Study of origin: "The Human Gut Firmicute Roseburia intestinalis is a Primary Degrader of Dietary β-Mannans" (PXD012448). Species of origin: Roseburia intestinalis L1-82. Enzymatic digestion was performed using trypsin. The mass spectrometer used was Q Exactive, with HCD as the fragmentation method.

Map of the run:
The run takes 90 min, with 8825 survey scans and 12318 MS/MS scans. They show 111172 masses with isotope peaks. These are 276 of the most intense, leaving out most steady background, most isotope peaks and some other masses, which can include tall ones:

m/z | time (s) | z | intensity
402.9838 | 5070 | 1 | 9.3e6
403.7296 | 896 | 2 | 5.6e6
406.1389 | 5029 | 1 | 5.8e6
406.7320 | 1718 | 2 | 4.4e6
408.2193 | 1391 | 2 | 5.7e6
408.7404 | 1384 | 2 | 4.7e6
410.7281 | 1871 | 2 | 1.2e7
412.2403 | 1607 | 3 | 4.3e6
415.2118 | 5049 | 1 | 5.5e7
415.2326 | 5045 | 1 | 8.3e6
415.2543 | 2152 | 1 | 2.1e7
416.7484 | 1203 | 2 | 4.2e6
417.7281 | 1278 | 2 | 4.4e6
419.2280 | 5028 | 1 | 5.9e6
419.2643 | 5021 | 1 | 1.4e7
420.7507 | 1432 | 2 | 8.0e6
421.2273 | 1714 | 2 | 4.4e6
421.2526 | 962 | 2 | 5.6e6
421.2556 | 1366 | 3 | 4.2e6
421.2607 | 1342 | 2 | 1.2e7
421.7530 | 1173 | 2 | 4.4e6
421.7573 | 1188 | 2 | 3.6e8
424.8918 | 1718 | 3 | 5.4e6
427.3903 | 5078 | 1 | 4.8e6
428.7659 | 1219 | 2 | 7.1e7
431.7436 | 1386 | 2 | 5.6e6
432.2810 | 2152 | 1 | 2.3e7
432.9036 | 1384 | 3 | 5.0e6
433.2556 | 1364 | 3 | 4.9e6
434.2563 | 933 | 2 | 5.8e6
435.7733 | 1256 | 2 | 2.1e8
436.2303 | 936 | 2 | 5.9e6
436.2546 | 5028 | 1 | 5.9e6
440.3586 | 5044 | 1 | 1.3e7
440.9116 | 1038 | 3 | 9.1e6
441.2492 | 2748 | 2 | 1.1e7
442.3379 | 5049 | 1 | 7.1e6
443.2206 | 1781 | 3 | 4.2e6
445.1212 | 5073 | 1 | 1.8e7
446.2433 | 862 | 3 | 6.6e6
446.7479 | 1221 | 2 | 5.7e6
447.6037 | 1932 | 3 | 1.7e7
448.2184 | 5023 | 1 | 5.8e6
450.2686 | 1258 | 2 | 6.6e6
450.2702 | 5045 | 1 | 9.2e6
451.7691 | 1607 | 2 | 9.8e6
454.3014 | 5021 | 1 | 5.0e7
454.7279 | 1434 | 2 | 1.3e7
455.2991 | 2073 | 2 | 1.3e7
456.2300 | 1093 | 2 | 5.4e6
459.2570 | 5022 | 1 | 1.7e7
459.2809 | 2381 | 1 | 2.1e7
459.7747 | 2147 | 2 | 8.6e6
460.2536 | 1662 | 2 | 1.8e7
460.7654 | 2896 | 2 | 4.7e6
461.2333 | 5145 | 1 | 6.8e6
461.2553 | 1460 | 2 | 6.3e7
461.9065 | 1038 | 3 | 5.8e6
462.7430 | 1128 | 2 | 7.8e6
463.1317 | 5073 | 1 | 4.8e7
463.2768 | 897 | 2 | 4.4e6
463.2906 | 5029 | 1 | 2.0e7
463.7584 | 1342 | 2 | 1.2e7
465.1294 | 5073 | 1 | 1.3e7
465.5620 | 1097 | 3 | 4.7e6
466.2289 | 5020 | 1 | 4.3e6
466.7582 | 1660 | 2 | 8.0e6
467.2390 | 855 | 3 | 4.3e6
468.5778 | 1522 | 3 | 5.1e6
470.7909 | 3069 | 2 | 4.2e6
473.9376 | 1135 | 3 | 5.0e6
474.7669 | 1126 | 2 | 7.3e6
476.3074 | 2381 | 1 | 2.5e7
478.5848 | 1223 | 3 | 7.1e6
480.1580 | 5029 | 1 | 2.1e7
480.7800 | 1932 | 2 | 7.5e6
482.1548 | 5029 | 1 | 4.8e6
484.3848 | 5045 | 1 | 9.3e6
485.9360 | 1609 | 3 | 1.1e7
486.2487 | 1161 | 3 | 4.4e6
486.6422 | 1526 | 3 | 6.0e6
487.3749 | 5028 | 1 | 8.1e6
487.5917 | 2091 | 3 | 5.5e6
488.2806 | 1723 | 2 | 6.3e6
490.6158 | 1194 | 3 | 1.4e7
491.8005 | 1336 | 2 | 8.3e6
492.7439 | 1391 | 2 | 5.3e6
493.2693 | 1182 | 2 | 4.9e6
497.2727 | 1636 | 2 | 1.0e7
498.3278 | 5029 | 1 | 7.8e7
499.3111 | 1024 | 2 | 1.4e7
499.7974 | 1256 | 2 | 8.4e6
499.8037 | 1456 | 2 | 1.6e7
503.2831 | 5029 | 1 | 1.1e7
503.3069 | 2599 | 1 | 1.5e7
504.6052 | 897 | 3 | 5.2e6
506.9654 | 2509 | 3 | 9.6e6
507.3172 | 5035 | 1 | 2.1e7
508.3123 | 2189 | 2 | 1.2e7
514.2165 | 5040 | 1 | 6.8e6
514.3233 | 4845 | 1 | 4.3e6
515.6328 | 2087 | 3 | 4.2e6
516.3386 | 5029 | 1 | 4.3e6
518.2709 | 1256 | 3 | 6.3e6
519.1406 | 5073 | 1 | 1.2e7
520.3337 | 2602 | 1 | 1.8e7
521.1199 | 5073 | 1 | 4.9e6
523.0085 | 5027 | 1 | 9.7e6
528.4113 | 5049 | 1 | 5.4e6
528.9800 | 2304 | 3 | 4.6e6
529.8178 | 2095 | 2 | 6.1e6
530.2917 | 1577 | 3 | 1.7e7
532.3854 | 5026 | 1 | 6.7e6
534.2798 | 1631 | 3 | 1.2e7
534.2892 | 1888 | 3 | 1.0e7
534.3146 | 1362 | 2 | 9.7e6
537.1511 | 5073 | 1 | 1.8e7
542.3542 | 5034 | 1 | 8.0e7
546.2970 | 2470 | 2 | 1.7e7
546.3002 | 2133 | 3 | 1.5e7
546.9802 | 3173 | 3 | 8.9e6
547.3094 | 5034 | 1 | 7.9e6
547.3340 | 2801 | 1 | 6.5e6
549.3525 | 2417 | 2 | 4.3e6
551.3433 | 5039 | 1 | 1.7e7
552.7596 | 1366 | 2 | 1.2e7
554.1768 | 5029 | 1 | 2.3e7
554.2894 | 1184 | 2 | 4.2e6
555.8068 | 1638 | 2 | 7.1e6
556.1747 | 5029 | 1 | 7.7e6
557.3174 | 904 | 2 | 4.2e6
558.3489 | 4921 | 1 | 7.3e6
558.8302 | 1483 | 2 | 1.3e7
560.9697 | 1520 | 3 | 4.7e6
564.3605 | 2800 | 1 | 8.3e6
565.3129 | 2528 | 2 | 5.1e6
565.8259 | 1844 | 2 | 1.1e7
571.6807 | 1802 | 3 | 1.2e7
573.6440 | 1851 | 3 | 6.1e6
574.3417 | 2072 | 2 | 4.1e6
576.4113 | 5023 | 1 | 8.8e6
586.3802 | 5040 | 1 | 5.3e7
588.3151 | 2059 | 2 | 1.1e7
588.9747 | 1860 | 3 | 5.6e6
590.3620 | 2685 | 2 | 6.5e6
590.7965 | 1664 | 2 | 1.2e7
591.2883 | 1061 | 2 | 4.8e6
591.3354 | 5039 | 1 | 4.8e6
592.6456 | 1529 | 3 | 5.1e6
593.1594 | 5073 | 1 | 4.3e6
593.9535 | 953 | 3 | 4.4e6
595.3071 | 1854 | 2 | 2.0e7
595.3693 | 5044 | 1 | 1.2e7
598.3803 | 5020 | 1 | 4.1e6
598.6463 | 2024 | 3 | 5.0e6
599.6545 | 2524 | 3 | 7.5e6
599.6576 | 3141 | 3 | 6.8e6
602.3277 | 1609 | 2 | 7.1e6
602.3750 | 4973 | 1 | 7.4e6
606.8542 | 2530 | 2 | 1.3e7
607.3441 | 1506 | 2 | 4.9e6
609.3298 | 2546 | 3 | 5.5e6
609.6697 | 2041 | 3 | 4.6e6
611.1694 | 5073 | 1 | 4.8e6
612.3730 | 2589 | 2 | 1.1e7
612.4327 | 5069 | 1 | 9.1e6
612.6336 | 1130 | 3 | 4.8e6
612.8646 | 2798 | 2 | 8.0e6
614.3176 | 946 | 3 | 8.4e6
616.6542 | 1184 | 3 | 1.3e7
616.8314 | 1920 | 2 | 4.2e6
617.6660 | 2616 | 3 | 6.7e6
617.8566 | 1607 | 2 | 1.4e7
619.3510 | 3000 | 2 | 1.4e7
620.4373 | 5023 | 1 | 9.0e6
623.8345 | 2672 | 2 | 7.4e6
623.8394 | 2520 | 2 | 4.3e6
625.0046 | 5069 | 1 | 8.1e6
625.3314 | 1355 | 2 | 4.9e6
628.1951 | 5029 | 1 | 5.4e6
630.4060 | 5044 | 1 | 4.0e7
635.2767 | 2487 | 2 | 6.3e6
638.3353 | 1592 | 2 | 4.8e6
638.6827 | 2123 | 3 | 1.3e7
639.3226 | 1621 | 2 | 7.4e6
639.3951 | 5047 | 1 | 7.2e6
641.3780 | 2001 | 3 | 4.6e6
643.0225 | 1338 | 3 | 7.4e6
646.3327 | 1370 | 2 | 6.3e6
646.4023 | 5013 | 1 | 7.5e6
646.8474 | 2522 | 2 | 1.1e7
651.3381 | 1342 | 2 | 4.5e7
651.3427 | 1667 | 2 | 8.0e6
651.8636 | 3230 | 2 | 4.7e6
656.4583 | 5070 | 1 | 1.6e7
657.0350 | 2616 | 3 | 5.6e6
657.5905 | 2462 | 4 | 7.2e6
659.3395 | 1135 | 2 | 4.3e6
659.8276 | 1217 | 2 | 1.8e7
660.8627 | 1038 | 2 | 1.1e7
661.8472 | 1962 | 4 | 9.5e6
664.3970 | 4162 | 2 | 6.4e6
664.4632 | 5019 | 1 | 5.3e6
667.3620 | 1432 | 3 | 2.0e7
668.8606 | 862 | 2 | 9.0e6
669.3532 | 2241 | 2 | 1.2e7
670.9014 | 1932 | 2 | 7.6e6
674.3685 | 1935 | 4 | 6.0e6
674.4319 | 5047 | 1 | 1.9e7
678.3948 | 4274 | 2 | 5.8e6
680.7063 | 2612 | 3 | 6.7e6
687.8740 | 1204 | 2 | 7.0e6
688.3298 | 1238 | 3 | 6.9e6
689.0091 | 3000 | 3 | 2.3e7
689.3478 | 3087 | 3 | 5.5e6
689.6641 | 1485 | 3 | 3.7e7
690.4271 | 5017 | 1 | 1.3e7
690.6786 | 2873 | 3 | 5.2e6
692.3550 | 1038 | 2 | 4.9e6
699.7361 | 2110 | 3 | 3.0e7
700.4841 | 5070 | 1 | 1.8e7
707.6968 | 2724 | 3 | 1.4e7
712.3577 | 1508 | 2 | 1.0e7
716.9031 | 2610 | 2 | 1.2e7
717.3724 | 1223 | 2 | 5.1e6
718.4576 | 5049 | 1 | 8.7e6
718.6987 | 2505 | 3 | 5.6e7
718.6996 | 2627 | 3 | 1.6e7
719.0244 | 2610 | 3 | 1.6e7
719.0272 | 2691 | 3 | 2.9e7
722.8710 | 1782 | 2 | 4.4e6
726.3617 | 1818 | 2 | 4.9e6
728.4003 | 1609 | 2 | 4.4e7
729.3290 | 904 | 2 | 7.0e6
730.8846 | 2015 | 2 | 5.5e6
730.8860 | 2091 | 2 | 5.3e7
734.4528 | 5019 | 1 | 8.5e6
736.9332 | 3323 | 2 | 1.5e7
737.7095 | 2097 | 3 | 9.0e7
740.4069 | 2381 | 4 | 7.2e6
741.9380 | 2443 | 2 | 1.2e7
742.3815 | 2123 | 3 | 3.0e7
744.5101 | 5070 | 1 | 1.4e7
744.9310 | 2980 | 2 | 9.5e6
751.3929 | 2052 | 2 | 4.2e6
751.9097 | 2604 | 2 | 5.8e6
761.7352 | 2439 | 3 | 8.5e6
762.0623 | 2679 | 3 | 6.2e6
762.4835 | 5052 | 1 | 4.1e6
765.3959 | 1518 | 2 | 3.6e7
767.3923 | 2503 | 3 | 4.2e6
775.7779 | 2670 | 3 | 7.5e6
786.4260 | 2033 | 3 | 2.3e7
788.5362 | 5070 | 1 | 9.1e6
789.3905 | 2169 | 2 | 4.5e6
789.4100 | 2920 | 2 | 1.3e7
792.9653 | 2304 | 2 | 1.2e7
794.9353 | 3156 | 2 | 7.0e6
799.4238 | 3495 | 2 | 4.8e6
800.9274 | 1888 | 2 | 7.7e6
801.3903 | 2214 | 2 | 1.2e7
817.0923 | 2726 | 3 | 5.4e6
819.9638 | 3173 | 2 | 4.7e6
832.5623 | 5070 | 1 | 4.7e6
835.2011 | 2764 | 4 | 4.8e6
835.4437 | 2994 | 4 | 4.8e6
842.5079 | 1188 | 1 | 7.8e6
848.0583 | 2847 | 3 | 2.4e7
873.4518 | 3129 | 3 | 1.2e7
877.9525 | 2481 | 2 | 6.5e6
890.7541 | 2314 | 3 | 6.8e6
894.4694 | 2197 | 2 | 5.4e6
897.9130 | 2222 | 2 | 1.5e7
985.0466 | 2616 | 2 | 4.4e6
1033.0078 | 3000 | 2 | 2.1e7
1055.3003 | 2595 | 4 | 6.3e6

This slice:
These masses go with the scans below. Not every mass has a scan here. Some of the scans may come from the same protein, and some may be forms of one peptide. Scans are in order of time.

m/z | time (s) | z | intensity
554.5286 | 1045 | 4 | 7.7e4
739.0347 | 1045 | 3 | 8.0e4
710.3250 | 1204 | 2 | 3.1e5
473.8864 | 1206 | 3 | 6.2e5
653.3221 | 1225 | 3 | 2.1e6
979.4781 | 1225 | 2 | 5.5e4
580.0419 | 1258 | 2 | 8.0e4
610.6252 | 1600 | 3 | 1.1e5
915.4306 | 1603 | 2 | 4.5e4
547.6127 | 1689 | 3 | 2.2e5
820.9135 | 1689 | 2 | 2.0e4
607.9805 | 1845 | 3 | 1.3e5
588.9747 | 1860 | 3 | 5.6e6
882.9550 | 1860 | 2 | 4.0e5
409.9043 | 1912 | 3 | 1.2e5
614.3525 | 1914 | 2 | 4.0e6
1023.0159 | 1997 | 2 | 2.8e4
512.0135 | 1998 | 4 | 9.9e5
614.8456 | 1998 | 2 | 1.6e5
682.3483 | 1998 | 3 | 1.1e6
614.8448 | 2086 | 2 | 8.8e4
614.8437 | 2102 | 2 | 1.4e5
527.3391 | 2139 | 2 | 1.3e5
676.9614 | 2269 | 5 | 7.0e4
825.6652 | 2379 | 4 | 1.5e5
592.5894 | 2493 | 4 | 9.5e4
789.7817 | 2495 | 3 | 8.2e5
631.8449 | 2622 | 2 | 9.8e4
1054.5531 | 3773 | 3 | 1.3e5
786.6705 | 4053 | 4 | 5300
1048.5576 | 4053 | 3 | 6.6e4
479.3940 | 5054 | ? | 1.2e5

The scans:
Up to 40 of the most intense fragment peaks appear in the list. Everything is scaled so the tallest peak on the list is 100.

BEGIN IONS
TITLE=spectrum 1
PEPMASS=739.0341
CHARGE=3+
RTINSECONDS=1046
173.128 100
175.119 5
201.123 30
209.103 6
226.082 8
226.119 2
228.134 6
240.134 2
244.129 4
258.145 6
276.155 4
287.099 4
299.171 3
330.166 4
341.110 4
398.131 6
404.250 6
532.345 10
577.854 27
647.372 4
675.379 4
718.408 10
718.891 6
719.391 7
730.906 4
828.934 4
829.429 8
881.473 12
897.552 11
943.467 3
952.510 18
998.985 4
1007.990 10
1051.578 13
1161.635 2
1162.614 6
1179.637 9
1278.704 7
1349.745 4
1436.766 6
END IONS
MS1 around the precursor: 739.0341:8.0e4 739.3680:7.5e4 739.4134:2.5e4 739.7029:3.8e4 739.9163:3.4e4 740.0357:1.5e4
Identified fragments:
173.128	a2
201.123	b2
952.510	y8
1051.578	y9
881.473	y7
1007.990	y18++
532.345	y4
718.408	y6
1179.637	y10
829.429	y15++ iso1
1278.704	y11
719.391	y13++ iso1
718.891	y13++
1436.766	y13
404.250	y3
1162.614	y10-NH3
228.134	int. VQ
258.145	y2-H2O
276.155	y2
330.166	b3
998.985	y18-H2O++
287.099	int. NDG
828.934	y15++
675.379	y12++
1349.745	y12
244.129	int. DK
647.372	y5
943.467	y17++
299.171	int. AVQ
1161.635	y10-H2O
Candidate sequences:
1. TVENDGYSAVQVAYADKKEK (confidence 99%)
Protein: Large ribosomal subunit protein uL3 (rplC, C7GD05)

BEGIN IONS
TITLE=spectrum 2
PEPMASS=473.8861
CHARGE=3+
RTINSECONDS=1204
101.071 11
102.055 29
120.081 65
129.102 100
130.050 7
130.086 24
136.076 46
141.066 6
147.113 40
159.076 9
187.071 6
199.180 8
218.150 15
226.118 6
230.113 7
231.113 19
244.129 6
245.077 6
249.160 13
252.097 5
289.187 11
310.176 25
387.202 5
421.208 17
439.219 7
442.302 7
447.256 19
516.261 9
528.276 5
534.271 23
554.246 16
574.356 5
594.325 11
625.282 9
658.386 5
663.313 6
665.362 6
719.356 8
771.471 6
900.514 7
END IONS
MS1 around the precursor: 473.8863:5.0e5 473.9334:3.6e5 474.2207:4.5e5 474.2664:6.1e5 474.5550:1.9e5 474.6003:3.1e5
Identified fragments:
129.102	y1-H2O
120.081	Imm-F
136.076	Imm-Y
147.113	y1
102.055	a1
310.176	y2
130.086	y1-NH3
534.271	b4-H2O
421.208	y3-H2O
554.246	y4
625.282	y5
159.076	int. AD-CO
439.219	y3
663.313	b5-H2O
187.071	int. AD
245.077	int. DE
387.202	b3-H2O
Candidate sequences:
1. EFKFENADEYK (confidence 99%)
Protein: Large ribosomal subunit protein uL3 (rplC, C7GD05)

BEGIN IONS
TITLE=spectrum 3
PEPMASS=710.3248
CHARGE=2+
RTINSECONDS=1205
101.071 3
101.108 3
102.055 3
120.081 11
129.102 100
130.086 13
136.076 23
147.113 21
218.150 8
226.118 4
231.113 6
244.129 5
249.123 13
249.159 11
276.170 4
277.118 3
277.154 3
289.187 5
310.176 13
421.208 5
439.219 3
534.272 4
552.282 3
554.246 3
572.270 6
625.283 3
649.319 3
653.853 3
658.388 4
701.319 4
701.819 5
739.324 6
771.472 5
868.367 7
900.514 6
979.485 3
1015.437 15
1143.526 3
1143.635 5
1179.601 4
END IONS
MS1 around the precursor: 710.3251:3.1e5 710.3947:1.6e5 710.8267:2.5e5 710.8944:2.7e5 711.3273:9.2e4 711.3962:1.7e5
The same neutral mass as scan 2, at another charge and at about the same time. Shared peaks include scan 2's y1, y2, y3, y4 and y5.
Identified fragments:
129.102	y1-H2O
136.076	Imm-Y
147.113	y1
1015.437	y8
310.176	y2
249.123	a2
130.086	y1-NH3
120.081	Imm-F
868.367	y7
572.270	y9++
739.324	y6
701.819	precursor-H2O++ iso1
421.208	y3-H2O
534.272	b4-H2O
276.170	int. FK
701.319	precursor-H2O++
439.219	y3
554.246	y4
102.055	a1
625.283	y5
552.282	b4
101.108	Imm-K
277.118	b2
1143.526	y9
Candidate sequences:
1. EFKFENADEYK (confidence 99%)
Protein: Large ribosomal subunit protein uL3 (rplC, C7GD05)

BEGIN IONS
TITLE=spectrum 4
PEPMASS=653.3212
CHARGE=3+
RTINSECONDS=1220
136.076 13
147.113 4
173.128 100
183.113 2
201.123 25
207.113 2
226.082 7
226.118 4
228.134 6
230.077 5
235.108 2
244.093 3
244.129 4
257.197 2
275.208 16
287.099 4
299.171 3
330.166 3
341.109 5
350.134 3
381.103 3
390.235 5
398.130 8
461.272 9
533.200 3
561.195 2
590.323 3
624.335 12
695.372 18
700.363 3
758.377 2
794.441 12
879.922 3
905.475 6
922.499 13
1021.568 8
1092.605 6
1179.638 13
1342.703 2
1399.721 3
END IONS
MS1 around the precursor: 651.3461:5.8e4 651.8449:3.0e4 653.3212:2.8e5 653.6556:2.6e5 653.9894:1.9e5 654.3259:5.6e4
Against scan 1, this peptide measures about 257.14 Da lighter. Shared peaks include scan 1's b2 and b3. Moved by the same mass: that scan's y3 to 147.113 (y1 here), y4 to 275.208 (y2 here), y5 to 390.235 (y3 here), y6 to 461.272 (y4 here), y7 to 624.335 (y5 here).
Identified fragments:
173.128	a2
201.123	b2
695.372	y6
275.208	y2
136.076	Imm-Y
1179.638	y11
922.499	y8
794.441	y7
624.335	y5
461.272	y4
1021.568	y9
226.082	int. EN-H2O
1092.605	y10
905.475	y8-NH3
228.134	int. VQ
390.235	y3
230.077	int. ND
147.113	y1
244.129	int. DK
287.099	int. NDG
350.134	int. YAD
590.323	y11++
330.166	b3
244.093	int. EN
299.171	int. AVQ
700.363	y13++
1399.721	y13
235.108	int. AY
207.113	int. AY-CO
1342.703	y12
183.113	b2-H2O
257.197	y2-H2O
Candidate sequences:
1. TVENDGYSAVQVAYADKK (confidence 99%)
Protein: Large ribosomal subunit protein uL3 (rplC, C7GD05)

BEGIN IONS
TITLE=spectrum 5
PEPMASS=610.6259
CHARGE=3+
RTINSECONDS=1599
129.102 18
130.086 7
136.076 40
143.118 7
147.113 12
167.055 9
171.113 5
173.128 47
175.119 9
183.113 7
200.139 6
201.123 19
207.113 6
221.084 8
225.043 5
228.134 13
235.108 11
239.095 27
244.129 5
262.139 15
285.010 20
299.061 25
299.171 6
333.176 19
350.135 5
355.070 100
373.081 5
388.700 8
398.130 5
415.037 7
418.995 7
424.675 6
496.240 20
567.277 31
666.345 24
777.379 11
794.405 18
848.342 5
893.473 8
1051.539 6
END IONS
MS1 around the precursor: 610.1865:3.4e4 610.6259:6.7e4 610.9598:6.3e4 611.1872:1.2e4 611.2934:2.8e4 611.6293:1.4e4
Compared with scan 4, the neutral mass is about 128.09 Da lighter. The peaks in common include that scan's b2 and y1. Shifted by that mass: scan 4's y4 to 333.176 (y3 here), y5 to 496.240 (y4 here), y6 to 567.277 (y5 here), y7 to 666.345 (y6 here), y8 to 794.405 (y7 here).
Identified fragments:
173.128	a2
136.076	Imm-Y
567.277	y5
666.345	y6
496.240	y4
333.176	y3
201.123	b2
794.405	y7
129.102	y1-H2O
262.139	y2
228.134	int. VQ
147.113	y1
777.379	y7-NH3
235.108	int. AY
388.700	y7-H2O++
893.473	y8
183.113	b2-H2O
130.086	y1-NH3
143.118	int. AV-CO
200.139	int. VQ-CO
207.113	int. AY-CO
299.171	int. AVQ
1051.539	y10
171.113	int. AV
848.342	b8-H2O
350.135	int. YAD
244.129	y2-H2O
Candidate sequences:
1. TVENDGYSAVQVAYADK (confidence 99%)
Protein: Large ribosomal subunit protein uL3 (rplC, C7GD05)

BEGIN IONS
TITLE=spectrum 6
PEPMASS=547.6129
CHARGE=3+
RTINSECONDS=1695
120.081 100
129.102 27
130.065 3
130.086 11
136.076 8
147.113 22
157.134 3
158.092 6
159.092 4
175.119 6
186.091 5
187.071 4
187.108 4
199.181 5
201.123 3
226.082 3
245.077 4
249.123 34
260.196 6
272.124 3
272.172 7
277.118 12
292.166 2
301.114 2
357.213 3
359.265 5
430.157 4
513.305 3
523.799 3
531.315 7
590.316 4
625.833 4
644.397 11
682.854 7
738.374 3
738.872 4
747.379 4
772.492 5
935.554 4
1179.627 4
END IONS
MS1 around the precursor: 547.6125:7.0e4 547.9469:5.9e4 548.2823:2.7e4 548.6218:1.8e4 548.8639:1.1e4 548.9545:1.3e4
Identified fragments:
120.081	Imm-F
249.123	a2
129.102	y1-H2O
147.113	y1
277.118	b2
644.397	y6
130.086	y1-NH3
136.076	Imm-Y
531.315	y5
682.854	y12++
260.196	y2
359.265	y3
772.492	y7
738.872	y13-H2O++ iso1
625.833	y11++
935.554	y8
430.157	int. ENAD
1179.627	y10
590.316	y10++
187.071	int. AD
747.379	y13++
245.077	int. DE
513.305	y5-H2O
272.124	int. GDV
523.799	y9-H2O++
738.374	y13-H2O++
301.114	int. NAD
292.166	int. YK
Candidate sequences:
1. FENADEYKLGDVIK (confidence 99%)
Protein: Large ribosomal subunit protein uL3 (rplC, C7GD05)

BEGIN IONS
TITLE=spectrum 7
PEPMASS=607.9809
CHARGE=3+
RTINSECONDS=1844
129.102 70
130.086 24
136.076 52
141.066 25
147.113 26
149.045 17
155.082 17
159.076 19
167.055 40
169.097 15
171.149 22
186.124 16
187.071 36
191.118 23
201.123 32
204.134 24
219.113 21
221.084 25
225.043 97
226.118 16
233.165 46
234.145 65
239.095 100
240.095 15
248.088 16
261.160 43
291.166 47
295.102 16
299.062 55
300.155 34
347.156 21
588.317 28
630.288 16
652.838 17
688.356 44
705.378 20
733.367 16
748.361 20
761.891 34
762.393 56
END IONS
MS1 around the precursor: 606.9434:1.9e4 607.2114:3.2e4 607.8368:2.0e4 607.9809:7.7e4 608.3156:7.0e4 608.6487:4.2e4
Identified fragments:
129.102	y1-H2O
234.145	y2
762.393	y14++ iso1
688.356	y13++
187.071	b2
761.891	y14++
300.155	b3
201.123	y4-NH3++
588.317	y11++
147.113	y1
130.086	y1-NH3
705.378	y7
159.076	a2
652.838	y12++
Candidate sequences:
1. ADIFAEGDK[Carbamidomethyl]IDATAISK (confidence 60%)
2. ADIFAEGD[Carbamidomethyl]KIDATAISK (confidence 5%)
Positional isomers that this scan does not fully resolve.
Protein: Large ribosomal subunit protein uL3 (rplC, C7GD05), if the peptide is right

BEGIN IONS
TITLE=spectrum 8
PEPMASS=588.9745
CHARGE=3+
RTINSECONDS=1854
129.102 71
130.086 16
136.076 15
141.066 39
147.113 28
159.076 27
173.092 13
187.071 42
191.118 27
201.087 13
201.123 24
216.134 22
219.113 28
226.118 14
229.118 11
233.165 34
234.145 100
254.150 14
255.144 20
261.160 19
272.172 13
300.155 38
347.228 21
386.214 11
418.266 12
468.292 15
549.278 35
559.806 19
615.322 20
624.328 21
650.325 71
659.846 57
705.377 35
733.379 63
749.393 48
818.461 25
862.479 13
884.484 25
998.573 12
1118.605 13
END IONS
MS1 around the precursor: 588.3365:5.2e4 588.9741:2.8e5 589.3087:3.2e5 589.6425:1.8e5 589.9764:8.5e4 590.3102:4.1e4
Identified fragments:
234.145	y2
129.102	y1-H2O
733.379	y14++
659.846	y13++
187.071	b2
300.155	b3
705.377	y7
233.165	int. IF-CO
219.113	int. FA
147.113	y1
159.076	a2
191.118	int. FA-CO
818.461	y8
201.123	y4-NH3++
216.134	y2-H2O
624.328	y12++
347.228	y3
615.322	y12-H2O++
559.806	y11++
261.160	int. IF
130.086	y1-NH3
173.092	int. AT
201.087	int. AE
1118.605	y11
418.266	y4
229.118	int. DI
Candidate sequences:
1. ADIFAEGDKIDATAISK (confidence 99%)
Protein: Large ribosomal subunit protein uL3 (rplC, C7GD05)

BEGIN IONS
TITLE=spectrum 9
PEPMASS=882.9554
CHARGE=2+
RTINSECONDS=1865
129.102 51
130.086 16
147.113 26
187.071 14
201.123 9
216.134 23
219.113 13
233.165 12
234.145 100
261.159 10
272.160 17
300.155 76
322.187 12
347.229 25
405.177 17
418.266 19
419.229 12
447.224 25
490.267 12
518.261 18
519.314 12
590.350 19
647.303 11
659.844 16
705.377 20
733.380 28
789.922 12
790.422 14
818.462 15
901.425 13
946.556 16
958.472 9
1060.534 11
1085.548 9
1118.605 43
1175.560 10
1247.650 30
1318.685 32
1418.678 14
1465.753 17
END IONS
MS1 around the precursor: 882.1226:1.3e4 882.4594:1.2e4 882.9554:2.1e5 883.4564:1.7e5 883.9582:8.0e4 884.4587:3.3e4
The same neutral mass as scan 8, at another charge and at about the same time. Recurring here: that scan's y2, y3, y4, y7, y8, y11, y13++ and y14++.
Identified fragments:
234.145	y2
300.155	b3
129.102	y1-H2O
1118.605	y11
1318.685	y13
1247.650	y12
733.380	y14++
147.113	y1
347.229	y3
447.224	b4
216.134	y2-H2O
705.377	y7
590.350	y6
418.266	y4
518.261	b5
405.177	int. FAEG
272.160	a3
1465.753	y14
946.556	y9
659.844	y13++
130.086	y1-NH3
818.462	y8
187.071	b2
790.422	y15++ iso1
1418.678	b14
219.113	int. FA
419.229	a4
789.922	y15++
490.267	a5
519.314	y5
233.165	int. IF-CO
1060.534	b10
647.303	b6
261.159	int. IF
1175.560	b11
201.123	int. IS
Candidate sequences:
1. ADIFAEGDKIDATAISK (confidence 99%)
Protein: Large ribosomal subunit protein uL3 (rplC, C7GD05)

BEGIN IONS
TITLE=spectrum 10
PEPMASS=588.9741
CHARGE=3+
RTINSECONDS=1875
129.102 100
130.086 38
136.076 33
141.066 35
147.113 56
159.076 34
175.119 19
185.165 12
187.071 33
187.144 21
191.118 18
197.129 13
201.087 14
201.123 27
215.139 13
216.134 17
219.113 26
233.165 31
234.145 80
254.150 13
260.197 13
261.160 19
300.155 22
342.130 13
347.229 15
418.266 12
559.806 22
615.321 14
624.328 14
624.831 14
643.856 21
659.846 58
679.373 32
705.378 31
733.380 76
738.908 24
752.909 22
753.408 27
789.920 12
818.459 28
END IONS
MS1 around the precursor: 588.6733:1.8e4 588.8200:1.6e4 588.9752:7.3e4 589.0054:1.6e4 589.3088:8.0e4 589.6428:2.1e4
Same precursor as scan 8 and at about the same time. Shared peaks include that scan's y3, y4, y7, y8, y11++, y12++, y13++ and y14++.
Identified fragments:
129.102	y1-H2O
234.145	y2
733.380	y14++
659.846	y13++
147.113	y1
130.086	y1-NH3
159.076	a2
187.071	b2
705.378	y7
233.165	int. IF-CO
818.459	y8
201.123	y4-NH3++
219.113	int. FA
300.155	b3
559.806	y11++
261.160	int. IF
191.118	int. FA-CO
216.134	y2-H2O
347.229	y3
615.321	y12-H2O++
624.328	y12++
624.831	y12++ iso1
201.087	int. AE
789.920	y15++
418.266	y4
Candidate sequences:
1. ADIFAEGDKIDATAISK (confidence 99%)
Protein: Large ribosomal subunit protein uL3 (rplC, C7GD05)

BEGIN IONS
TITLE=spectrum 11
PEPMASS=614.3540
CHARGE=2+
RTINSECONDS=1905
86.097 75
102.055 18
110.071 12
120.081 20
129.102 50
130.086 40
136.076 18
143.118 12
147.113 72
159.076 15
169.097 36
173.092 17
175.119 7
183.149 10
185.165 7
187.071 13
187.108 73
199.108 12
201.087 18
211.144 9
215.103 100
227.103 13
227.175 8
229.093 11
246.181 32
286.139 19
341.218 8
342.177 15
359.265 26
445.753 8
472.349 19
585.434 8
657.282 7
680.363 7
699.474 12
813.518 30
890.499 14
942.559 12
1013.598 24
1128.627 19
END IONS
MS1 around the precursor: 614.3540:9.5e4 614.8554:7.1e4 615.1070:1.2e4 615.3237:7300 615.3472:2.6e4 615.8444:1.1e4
Identified fragments:
215.103	b2
86.097	Imm-L/I
187.108	a2
147.113	y1
129.102	y1-H2O
130.086	y1-NH3
246.181	y2
813.518	y7
359.265	y3
1013.598	y9
1128.627	y10
286.139	b3
472.349	y4
102.055	Imm-E
201.087	int. AE
173.092	int. AE-CO
159.076	int. DA-CO
342.177	int. NNL
187.071	int. DA
699.474	y6
942.559	y8
229.093	int. NN
585.434	y5
341.218	int. NLL
227.175	int. LL
Candidate sequences:
1. VDAENNLLLVK (confidence 99%)
Protein: Large ribosomal subunit protein uL3 (rplC, C7GD05)

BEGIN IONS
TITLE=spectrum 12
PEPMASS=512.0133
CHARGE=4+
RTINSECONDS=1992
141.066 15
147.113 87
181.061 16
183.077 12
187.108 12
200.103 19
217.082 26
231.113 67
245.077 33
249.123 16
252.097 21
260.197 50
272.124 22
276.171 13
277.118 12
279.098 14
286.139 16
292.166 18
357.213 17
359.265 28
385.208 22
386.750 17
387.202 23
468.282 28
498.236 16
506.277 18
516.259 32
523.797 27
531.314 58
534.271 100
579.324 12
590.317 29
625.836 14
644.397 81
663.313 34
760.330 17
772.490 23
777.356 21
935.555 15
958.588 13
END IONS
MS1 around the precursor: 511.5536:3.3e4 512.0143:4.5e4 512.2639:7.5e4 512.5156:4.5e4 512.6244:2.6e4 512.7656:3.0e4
Compared with scan 6, the neutral mass is about 404.21 Da heavier. Recurring here: that scan's y2, y3, y5, y6, y7, y8, y10++ and y11++.
Identified fragments:
534.271	b4-H2O
147.113	y1
644.397	y6
531.314	y5
260.197	y2
663.313	b5-H2O
245.077	int. DE
590.317	y10++
359.265	y3
468.282	y8++
523.797	y9-H2O++
217.082	int. DE-CO
387.202	b3-H2O
772.490	y7
385.208	int. LGDV
272.124	int. GDV
777.356	b6-H2O
292.166	int. YK
386.750	y7++
249.123	a2
286.139	int. LGD
935.555	y8
625.836	y11++
276.171	int. FK
277.118	b2
Candidate sequences:
1. EFKFENADEYKLGDVIK (confidence 99%)
Protein: Large ribosomal subunit protein uL3 (rplC, C7GD05)

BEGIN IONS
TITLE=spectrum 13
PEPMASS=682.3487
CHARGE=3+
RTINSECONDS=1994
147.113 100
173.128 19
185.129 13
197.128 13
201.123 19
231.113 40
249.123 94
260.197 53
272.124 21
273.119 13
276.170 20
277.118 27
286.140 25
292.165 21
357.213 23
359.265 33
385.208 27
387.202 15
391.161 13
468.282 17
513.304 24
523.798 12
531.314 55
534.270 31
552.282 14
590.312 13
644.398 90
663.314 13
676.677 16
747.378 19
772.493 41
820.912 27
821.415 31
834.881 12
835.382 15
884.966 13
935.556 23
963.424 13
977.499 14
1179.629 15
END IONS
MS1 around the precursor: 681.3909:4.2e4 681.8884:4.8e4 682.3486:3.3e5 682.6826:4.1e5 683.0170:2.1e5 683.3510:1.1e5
The same neutral mass as scan 12, at another charge and at about the same time. The peaks in common include scan 12's y2, y3, y5, y6, y7, y8, y8++ and y10++.
Identified fragments:
147.113	y1
249.123	a2
644.398	y6
531.314	y5
260.197	y2
772.493	y7
359.265	y3
821.415	y14++ iso1
534.270	b4-H2O
385.208	int. LGDV
277.118	b2
820.912	y14++
286.140	int. LGD
513.304	y5-H2O
935.556	y8
272.124	int. GDV
292.165	int. YK
276.170	int. FK
747.378	y13++
468.282	y8++
676.677	precursor-NH3+++
835.382	b14-H2O++ iso1
387.202	b3-H2O
1179.629	y10
552.282	b4
884.966	y15++
590.312	y10++
963.424	b8-H2O
663.314	b5-H2O
391.161	int. FEN
523.798	y9-H2O++
834.881	b14-H2O++
Candidate sequences:
1. EFKFENADEYKLGDVIK (confidence 99%)
Protein: Large ribosomal subunit protein uL3 (rplC, C7GD05)

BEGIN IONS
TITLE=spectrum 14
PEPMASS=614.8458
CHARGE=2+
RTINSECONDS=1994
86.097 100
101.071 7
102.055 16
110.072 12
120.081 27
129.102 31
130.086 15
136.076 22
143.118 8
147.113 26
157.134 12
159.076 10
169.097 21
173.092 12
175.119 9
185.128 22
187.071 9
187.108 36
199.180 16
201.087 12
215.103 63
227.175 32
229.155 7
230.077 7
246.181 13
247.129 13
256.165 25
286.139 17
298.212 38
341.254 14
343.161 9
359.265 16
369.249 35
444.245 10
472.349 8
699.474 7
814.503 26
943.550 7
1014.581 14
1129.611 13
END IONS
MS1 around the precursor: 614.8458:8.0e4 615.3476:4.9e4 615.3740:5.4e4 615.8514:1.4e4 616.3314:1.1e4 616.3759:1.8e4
Compared with scan 11, this peptide measures about 0.98 Da heavier. Shared peaks include scan 11's b2, b3, y1, y2, y3, y4 and y6. Shifted by that mass: that scan's y7 to 814.503, y8 to 943.550, y9 to 1014.581, y10 to 1129.611.
Identified fragments:
86.097	Imm-L/I
215.103	b2
187.108	a2
227.175	int. LL
129.102	y1-H2O
814.503	y7
147.113	y1
286.139	b3
102.055	Imm-E
199.180	int. LL-CO
359.265	y3
130.086	y1-NH3
341.254	y3-H2O
1014.581	y9
1129.611	y10
246.181	y2
173.092	int. AE-CO
201.087	int. AE
159.076	int. DA-CO
187.071	int. DA
343.161	int. N[Deamidated]NL
472.349	y4
943.550	y8
229.155	y2-NH3
699.474	y6
230.077	int. N[Deamidated]N
Candidate sequences:
1. VDAEN[Deamidated]NLLLVK (confidence 95%)
Protein: Large ribosomal subunit protein uL3 (rplC, C7GD05)

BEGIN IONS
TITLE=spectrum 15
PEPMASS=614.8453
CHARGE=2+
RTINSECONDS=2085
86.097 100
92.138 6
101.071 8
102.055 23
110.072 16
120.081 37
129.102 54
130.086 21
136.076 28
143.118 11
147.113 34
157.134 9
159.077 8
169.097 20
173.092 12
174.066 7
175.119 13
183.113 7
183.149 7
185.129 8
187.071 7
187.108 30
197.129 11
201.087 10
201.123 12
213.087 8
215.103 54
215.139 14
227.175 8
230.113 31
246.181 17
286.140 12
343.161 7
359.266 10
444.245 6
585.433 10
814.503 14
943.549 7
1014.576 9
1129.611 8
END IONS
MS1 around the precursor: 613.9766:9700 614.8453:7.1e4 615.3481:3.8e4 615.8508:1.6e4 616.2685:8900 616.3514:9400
The same precursor as scan 14, but 2 min later. A modification may sit on another residue here, which would move the fragments between the two sites. Recurring here: scan 14's b3, y1, y2, y3, y7, y8, y9 and y10.
Identified fragments:
86.097	Imm-L/I
215.103	b2
129.102	y1-H2O
147.113	y1
187.108	a2
102.055	Imm-E
130.086	y1-NH3
246.181	y2
814.503	y7
173.092	int. AE-CO
286.140	b3
359.266	y3
585.433	y5
201.087	int. AE
1014.576	y9
1129.611	y10
227.175	int. LL
159.077	int. DA-CO
343.161	int. NN[Deamidated]L
943.549	y8
187.071	int. DA
Candidate sequences:
1. VDAENN[Deamidated]LLLVK (confidence 60%)
2. VDAEN[Deamidated]NLLLVK (confidence 35%)
Positional isomers that this scan does not fully resolve.
Protein: Large ribosomal subunit protein uL3 (rplC, C7GD05)

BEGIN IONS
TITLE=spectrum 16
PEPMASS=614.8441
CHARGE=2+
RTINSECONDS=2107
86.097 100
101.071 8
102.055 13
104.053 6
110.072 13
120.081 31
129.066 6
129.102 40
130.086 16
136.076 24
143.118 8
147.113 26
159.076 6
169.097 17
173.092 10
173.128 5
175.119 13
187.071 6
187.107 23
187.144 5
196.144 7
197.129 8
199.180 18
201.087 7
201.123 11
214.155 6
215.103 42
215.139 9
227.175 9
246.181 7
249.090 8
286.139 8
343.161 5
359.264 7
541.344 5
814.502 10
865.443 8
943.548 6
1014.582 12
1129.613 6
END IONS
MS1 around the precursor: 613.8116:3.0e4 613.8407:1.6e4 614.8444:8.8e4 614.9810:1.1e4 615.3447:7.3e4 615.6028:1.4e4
The same precursor as scan 14, but 2 min later. A modification may sit on another residue here, which would move the fragments between the two sites. Recurring here: that scan's b3, y1, y2, y3, y7, y8, y9 and y10.
Identified fragments:
86.097	Imm-L/I
215.103	b2
129.102	y1-H2O
147.113	y1
187.107	a2
199.180	int. LL-CO
130.086	y1-NH3
102.055	Imm-E
1014.582	y9
173.092	int. AE-CO
814.502	y7
227.175	int. LL
286.139	b3
201.087	int. AE
246.181	y2
359.264	y3
187.071	int. DA
1129.613	y10
159.076	int. DA-CO
943.548	y8
343.161	int. NN[Deamidated]L
Candidate sequences:
1. VDAENN[Deamidated]LLLVK (confidence 50%)
2. VDAEN[Deamidated]NLLLVK (confidence 45%)
Positional isomers that this scan does not fully resolve.
Protein: Large ribosomal subunit protein uL3 (rplC, C7GD05)

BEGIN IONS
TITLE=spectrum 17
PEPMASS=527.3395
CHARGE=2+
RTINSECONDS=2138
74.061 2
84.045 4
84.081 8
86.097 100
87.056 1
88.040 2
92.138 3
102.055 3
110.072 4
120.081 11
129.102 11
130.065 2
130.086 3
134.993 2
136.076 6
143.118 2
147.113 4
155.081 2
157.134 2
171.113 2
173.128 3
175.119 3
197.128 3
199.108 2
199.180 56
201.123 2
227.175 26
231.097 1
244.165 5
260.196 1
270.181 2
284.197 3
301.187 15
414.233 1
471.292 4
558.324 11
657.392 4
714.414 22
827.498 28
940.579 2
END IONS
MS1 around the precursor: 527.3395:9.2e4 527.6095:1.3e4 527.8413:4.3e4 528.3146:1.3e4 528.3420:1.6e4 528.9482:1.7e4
Identified fragments:
86.097	Imm-L/I
199.180	a2
827.498	y9
227.175	b2
714.414	y8
301.187	y3
129.102	y1-H2O
558.324	y6
84.081	Imm-K-NH3
244.165	y2
657.392	y7
147.113	y1
471.292	y5
130.086	y1-NH3
284.197	int. LLG
171.113	int. LG
940.579	y10
155.081	int. GP
270.181	int. LGV
143.118	int. LG-CO
Candidate sequences:
1. LLLGVSGIGPK (confidence 99%)
Protein: Holliday junction branch migration complex subunit RuvA (ruvA, C7G7G1)

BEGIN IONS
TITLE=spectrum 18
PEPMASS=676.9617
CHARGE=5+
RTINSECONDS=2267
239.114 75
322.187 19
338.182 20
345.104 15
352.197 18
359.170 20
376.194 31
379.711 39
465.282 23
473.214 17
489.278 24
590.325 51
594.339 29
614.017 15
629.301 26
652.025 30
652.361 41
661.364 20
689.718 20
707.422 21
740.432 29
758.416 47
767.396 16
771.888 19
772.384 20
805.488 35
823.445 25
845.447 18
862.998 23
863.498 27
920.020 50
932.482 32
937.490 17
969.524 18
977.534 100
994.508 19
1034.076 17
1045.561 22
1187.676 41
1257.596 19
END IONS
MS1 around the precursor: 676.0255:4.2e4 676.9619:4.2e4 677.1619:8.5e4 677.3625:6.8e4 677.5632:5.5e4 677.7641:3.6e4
Identified fragments: none
Candidate sequences: no peptide assigned

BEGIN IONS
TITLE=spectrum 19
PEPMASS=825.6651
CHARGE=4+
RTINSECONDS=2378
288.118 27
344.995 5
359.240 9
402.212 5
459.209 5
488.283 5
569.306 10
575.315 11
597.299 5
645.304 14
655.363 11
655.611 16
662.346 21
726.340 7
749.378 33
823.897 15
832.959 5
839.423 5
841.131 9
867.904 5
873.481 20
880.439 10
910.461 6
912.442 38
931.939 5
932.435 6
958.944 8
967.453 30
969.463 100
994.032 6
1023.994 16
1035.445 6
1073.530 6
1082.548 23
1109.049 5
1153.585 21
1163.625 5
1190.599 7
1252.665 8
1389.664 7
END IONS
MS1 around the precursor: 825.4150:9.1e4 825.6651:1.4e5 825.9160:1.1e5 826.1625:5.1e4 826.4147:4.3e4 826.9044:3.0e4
Identified fragments:
969.463	y9
912.442	y8
749.378	y7
967.453	b19++
288.118	b3
1082.548	y10
1153.585	y11
662.346	y6
1023.994	b20++
645.304	b19+++
575.315	y5
359.240	y3
958.944	b19-NH3++
932.435	b18++ iso1
1073.530	b21++
1035.445	b10
488.283	y4
1109.049	b22++
867.904	b17++
931.939	b18++
Candidate sequences:
1. TGEPAENHAQGTKNEAVQALVALGYSSSEALR isolated at M+1 (confidence 90%)
Protein: Holliday junction branch migration complex subunit RuvA (ruvA, C7G7G1)

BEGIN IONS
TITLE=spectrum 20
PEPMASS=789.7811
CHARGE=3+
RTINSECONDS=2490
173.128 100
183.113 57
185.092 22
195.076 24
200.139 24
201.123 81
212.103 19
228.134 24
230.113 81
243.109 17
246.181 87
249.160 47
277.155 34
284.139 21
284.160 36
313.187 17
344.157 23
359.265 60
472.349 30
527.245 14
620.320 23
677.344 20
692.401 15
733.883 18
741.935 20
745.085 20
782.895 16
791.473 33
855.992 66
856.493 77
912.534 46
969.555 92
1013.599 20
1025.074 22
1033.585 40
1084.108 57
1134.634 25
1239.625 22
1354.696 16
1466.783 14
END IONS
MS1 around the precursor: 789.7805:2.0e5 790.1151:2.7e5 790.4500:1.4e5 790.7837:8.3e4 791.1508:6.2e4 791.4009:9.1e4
Compared with scan 11, this peptide measures about 1139.63 Da heavier. The peaks in common include that scan's y2, y3, y4 and y9.
Identified fragments:
173.128	a2
969.555	y17++
246.181	y2
201.123	b2
230.113	int. TQ
856.493	y15++ iso1
855.992	y15++
359.265	y3
183.113	b2-H2O
1084.108	y19++
912.534	y16++
1033.585	y18++
284.160	b3-H2O
791.473	y14++
472.349	y4
1134.634	y20++
228.134	int. NL
200.139	int. NL-CO
344.157	int. TQN
1025.074	y18-NH3++
741.935	y13++
1013.599	y9
212.103	int. TQ-H2O
243.109	int. QN
692.401	y12++
527.245	b5-NH3
Candidate sequences:
1. VTTQNLEVVRVDAENNLLLVK (confidence 99%)
Protein: Large ribosomal subunit protein uL3 (rplC, C7GD05)

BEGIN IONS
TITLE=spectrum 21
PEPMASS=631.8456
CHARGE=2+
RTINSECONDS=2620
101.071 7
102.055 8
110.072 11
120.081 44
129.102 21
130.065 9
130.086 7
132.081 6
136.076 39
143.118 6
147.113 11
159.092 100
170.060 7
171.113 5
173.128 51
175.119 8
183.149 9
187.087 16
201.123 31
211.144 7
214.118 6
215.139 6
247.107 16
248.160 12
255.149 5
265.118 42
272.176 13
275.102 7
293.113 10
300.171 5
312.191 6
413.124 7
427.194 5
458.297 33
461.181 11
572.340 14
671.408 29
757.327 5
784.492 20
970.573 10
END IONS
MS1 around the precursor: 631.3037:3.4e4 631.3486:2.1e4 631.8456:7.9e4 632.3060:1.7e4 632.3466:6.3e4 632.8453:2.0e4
Identified fragments:
159.092	Imm-W
265.118	a2
136.076	Imm-Y
458.297	y4
671.408	y6
129.102	y1-H2O
784.492	y7
572.340	y5
272.176	int. WI-CO
248.160	y2
147.113	y1
461.181	b3-H2O
970.573	y8
293.113	b2
183.149	int. PL-CO
102.055	a1
130.086	y1-NH3
211.144	int. PL
275.102	b2-H2O
215.139	int. LT
214.118	int. VN
312.191	int. PLT
300.171	int. WI
Candidate sequences:
1. EYWIVNPLTK (confidence 99%)
Protein: Putative restriction endonuclease domain-containing protein (ROSINTL182_08643, C7GFD8)

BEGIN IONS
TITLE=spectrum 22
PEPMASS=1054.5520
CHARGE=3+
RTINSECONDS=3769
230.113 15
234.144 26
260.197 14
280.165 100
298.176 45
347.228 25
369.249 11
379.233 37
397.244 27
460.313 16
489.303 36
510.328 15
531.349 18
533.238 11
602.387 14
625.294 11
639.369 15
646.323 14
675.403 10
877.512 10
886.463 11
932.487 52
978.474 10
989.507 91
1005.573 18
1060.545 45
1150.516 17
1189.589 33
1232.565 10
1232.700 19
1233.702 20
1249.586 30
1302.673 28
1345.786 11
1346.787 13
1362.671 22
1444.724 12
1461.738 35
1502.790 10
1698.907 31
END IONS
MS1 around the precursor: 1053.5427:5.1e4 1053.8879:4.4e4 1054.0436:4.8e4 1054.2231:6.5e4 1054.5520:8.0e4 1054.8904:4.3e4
Identified fragments:
280.165	int. PVT-H2O
989.507	y9
932.487	y8
1060.545	y10
298.176	int. PVT
489.303	y4
1461.738	b14
1189.589	y11
1698.907	y16
1249.586	b12
1302.673	y12
397.244	int. VPVT
1362.671	b13
1005.573	y19++
1150.516	b11
639.369	int. PVTVLE
510.328	int. PVTVL
230.113	int. TQ
260.197	y2
646.323	b6
1444.724	b14-NH3
533.238	b5
369.249	int. GVLV
1232.565	b12-NH3
675.403	y6
1502.790	y14
978.474	b9
Candidate sequences:
1. VGM[Oxidation]TQIFNADGVLVPVTVLEAGPC[Carbamidomethyl]SVTQIK isolated at M+2 (confidence 99%)
Protein: Large ribosomal subunit protein uL3 (rplC, C7GD05)

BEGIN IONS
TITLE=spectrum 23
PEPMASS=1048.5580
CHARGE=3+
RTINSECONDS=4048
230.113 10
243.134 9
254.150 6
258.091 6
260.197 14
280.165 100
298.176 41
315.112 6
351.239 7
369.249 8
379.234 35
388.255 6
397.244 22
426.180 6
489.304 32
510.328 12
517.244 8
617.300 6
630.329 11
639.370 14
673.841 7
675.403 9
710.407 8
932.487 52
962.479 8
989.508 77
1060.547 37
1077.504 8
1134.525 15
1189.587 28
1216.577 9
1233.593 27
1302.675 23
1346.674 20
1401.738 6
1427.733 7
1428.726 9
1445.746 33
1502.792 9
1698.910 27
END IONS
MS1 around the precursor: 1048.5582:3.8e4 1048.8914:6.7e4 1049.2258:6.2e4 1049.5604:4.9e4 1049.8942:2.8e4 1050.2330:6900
Identified fragments:
280.165	int. PVT-H2O
989.508	y9
932.487	y8
298.176	int. PVT
1060.547	y10
1445.746	b14
489.304	y4
1189.587	y11
1698.910	y16
1233.593	b12
1302.675	y12
397.244	int. VPVT
1346.674	b13
1134.525	b11
260.197	y2
639.370	int. PVTVLE
510.328	int. PVTVL
630.329	b6
230.113	int. TQ
675.403	y6
1216.577	b12-NH3
1502.792	y14
243.134	int. LE
1428.726	b14-NH3
1077.504	b10
517.244	b5
369.249	int. GVLV
962.479	b9
1427.733	b14-H2O
258.091	int. PC[Carbamidomethyl]
315.112	int. GPC[Carbamidomethyl]
388.255	y3
1401.738	y13
Candidate sequences:
1. VGMTQIFNADGVLVPVTVLEAGPC[Carbamidomethyl]SVTQIK (confidence 99%)
Protein: Large ribosomal subunit protein uL3 (rplC, C7GD05)

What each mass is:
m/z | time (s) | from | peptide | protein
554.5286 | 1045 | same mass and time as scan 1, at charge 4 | TVENDGYSAVQVAYADKKEK | rplC
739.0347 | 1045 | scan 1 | TVENDGYSAVQVAYADKKEK | rplC
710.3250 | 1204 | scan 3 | EFKFENADEYK | rplC
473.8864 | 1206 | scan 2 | EFKFENADEYK | rplC
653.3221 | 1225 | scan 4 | TVENDGYSAVQVAYADKK | rplC
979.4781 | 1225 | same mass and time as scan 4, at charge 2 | TVENDGYSAVQVAYADKK | rplC
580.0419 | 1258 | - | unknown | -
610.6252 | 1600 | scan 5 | TVENDGYSAVQVAYADK | rplC
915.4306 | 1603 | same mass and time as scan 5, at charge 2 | TVENDGYSAVQVAYADK | rplC
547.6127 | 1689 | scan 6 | FENADEYKLGDVIK | rplC
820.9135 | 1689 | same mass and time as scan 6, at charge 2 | FENADEYKLGDVIK | rplC
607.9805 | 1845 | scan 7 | ADIFAEGDK[Carbamidomethyl]IDATAISK (uncertain) | rplC, if the peptide is right
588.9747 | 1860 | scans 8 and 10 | ADIFAEGDKIDATAISK | rplC
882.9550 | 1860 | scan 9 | ADIFAEGDKIDATAISK | rplC
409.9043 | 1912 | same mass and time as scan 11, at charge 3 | VDAENNLLLVK | rplC
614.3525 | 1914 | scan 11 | VDAENNLLLVK | rplC
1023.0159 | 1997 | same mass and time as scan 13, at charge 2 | EFKFENADEYKLGDVIK | rplC
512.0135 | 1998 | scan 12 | EFKFENADEYKLGDVIK | rplC
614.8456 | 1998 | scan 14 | VDAEN[Deamidated]NLLLVK | rplC
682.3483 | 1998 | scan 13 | EFKFENADEYKLGDVIK | rplC
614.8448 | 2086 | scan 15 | VDAENN[Deamidated]LLLVK (site uncertain) | rplC
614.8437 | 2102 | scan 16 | VDAENN[Deamidated]LLLVK (site uncertain) | rplC
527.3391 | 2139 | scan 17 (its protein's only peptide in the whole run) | LLLGVSGIGPK | ruvA (rests on one peptide)
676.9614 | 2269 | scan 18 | unknown | -
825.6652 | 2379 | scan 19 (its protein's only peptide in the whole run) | TGEPAENHAQGTKNEAVQALVALGYSSSEALR isolated at M+1 | ruvA (rests on one peptide)
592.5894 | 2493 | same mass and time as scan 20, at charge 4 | VTTQNLEVVRVDAENNLLLVK | rplC
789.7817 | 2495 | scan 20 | VTTQNLEVVRVDAENNLLLVK | rplC
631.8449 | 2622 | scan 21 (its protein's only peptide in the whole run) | EYWIVNPLTK | Putative restriction endonuclease domain-containing protein (C7GFD8) (rests on one peptide)
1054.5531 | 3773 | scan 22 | VGM[Oxidation]TQIFNADGVLVPVTVLEAGPC[Carbamidomethyl]SVTQIK isolated at M+2 | rplC
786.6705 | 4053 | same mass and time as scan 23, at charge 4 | VGMTQIFNADGVLVPVTVLEAGPC[Carbamidomethyl]SVTQIK | rplC
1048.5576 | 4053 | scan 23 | VGMTQIFNADGVLVPVTVLEAGPC[Carbamidomethyl]SVTQIK | rplC
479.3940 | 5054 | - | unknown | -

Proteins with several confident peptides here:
- Scans 1, 2, 3, 4, 5, 6, 8, 9, 10, 11, 12, 13, 14, 15, 16, 20, 22 and 23: 10 peptides of Large ribosomal subunit protein uL3 (rplC, C7GD05). These scans cover residues 10-59, 98-131 and 186-206 of its 227 residues. Scan 7 may belong here too.
- Scans 17 and 19: 2 peptides of Holliday junction branch migration complex subunit RuvA (ruvA, C7G7G1). These scans cover residues 74-84 and 145-176 of its 203 residues.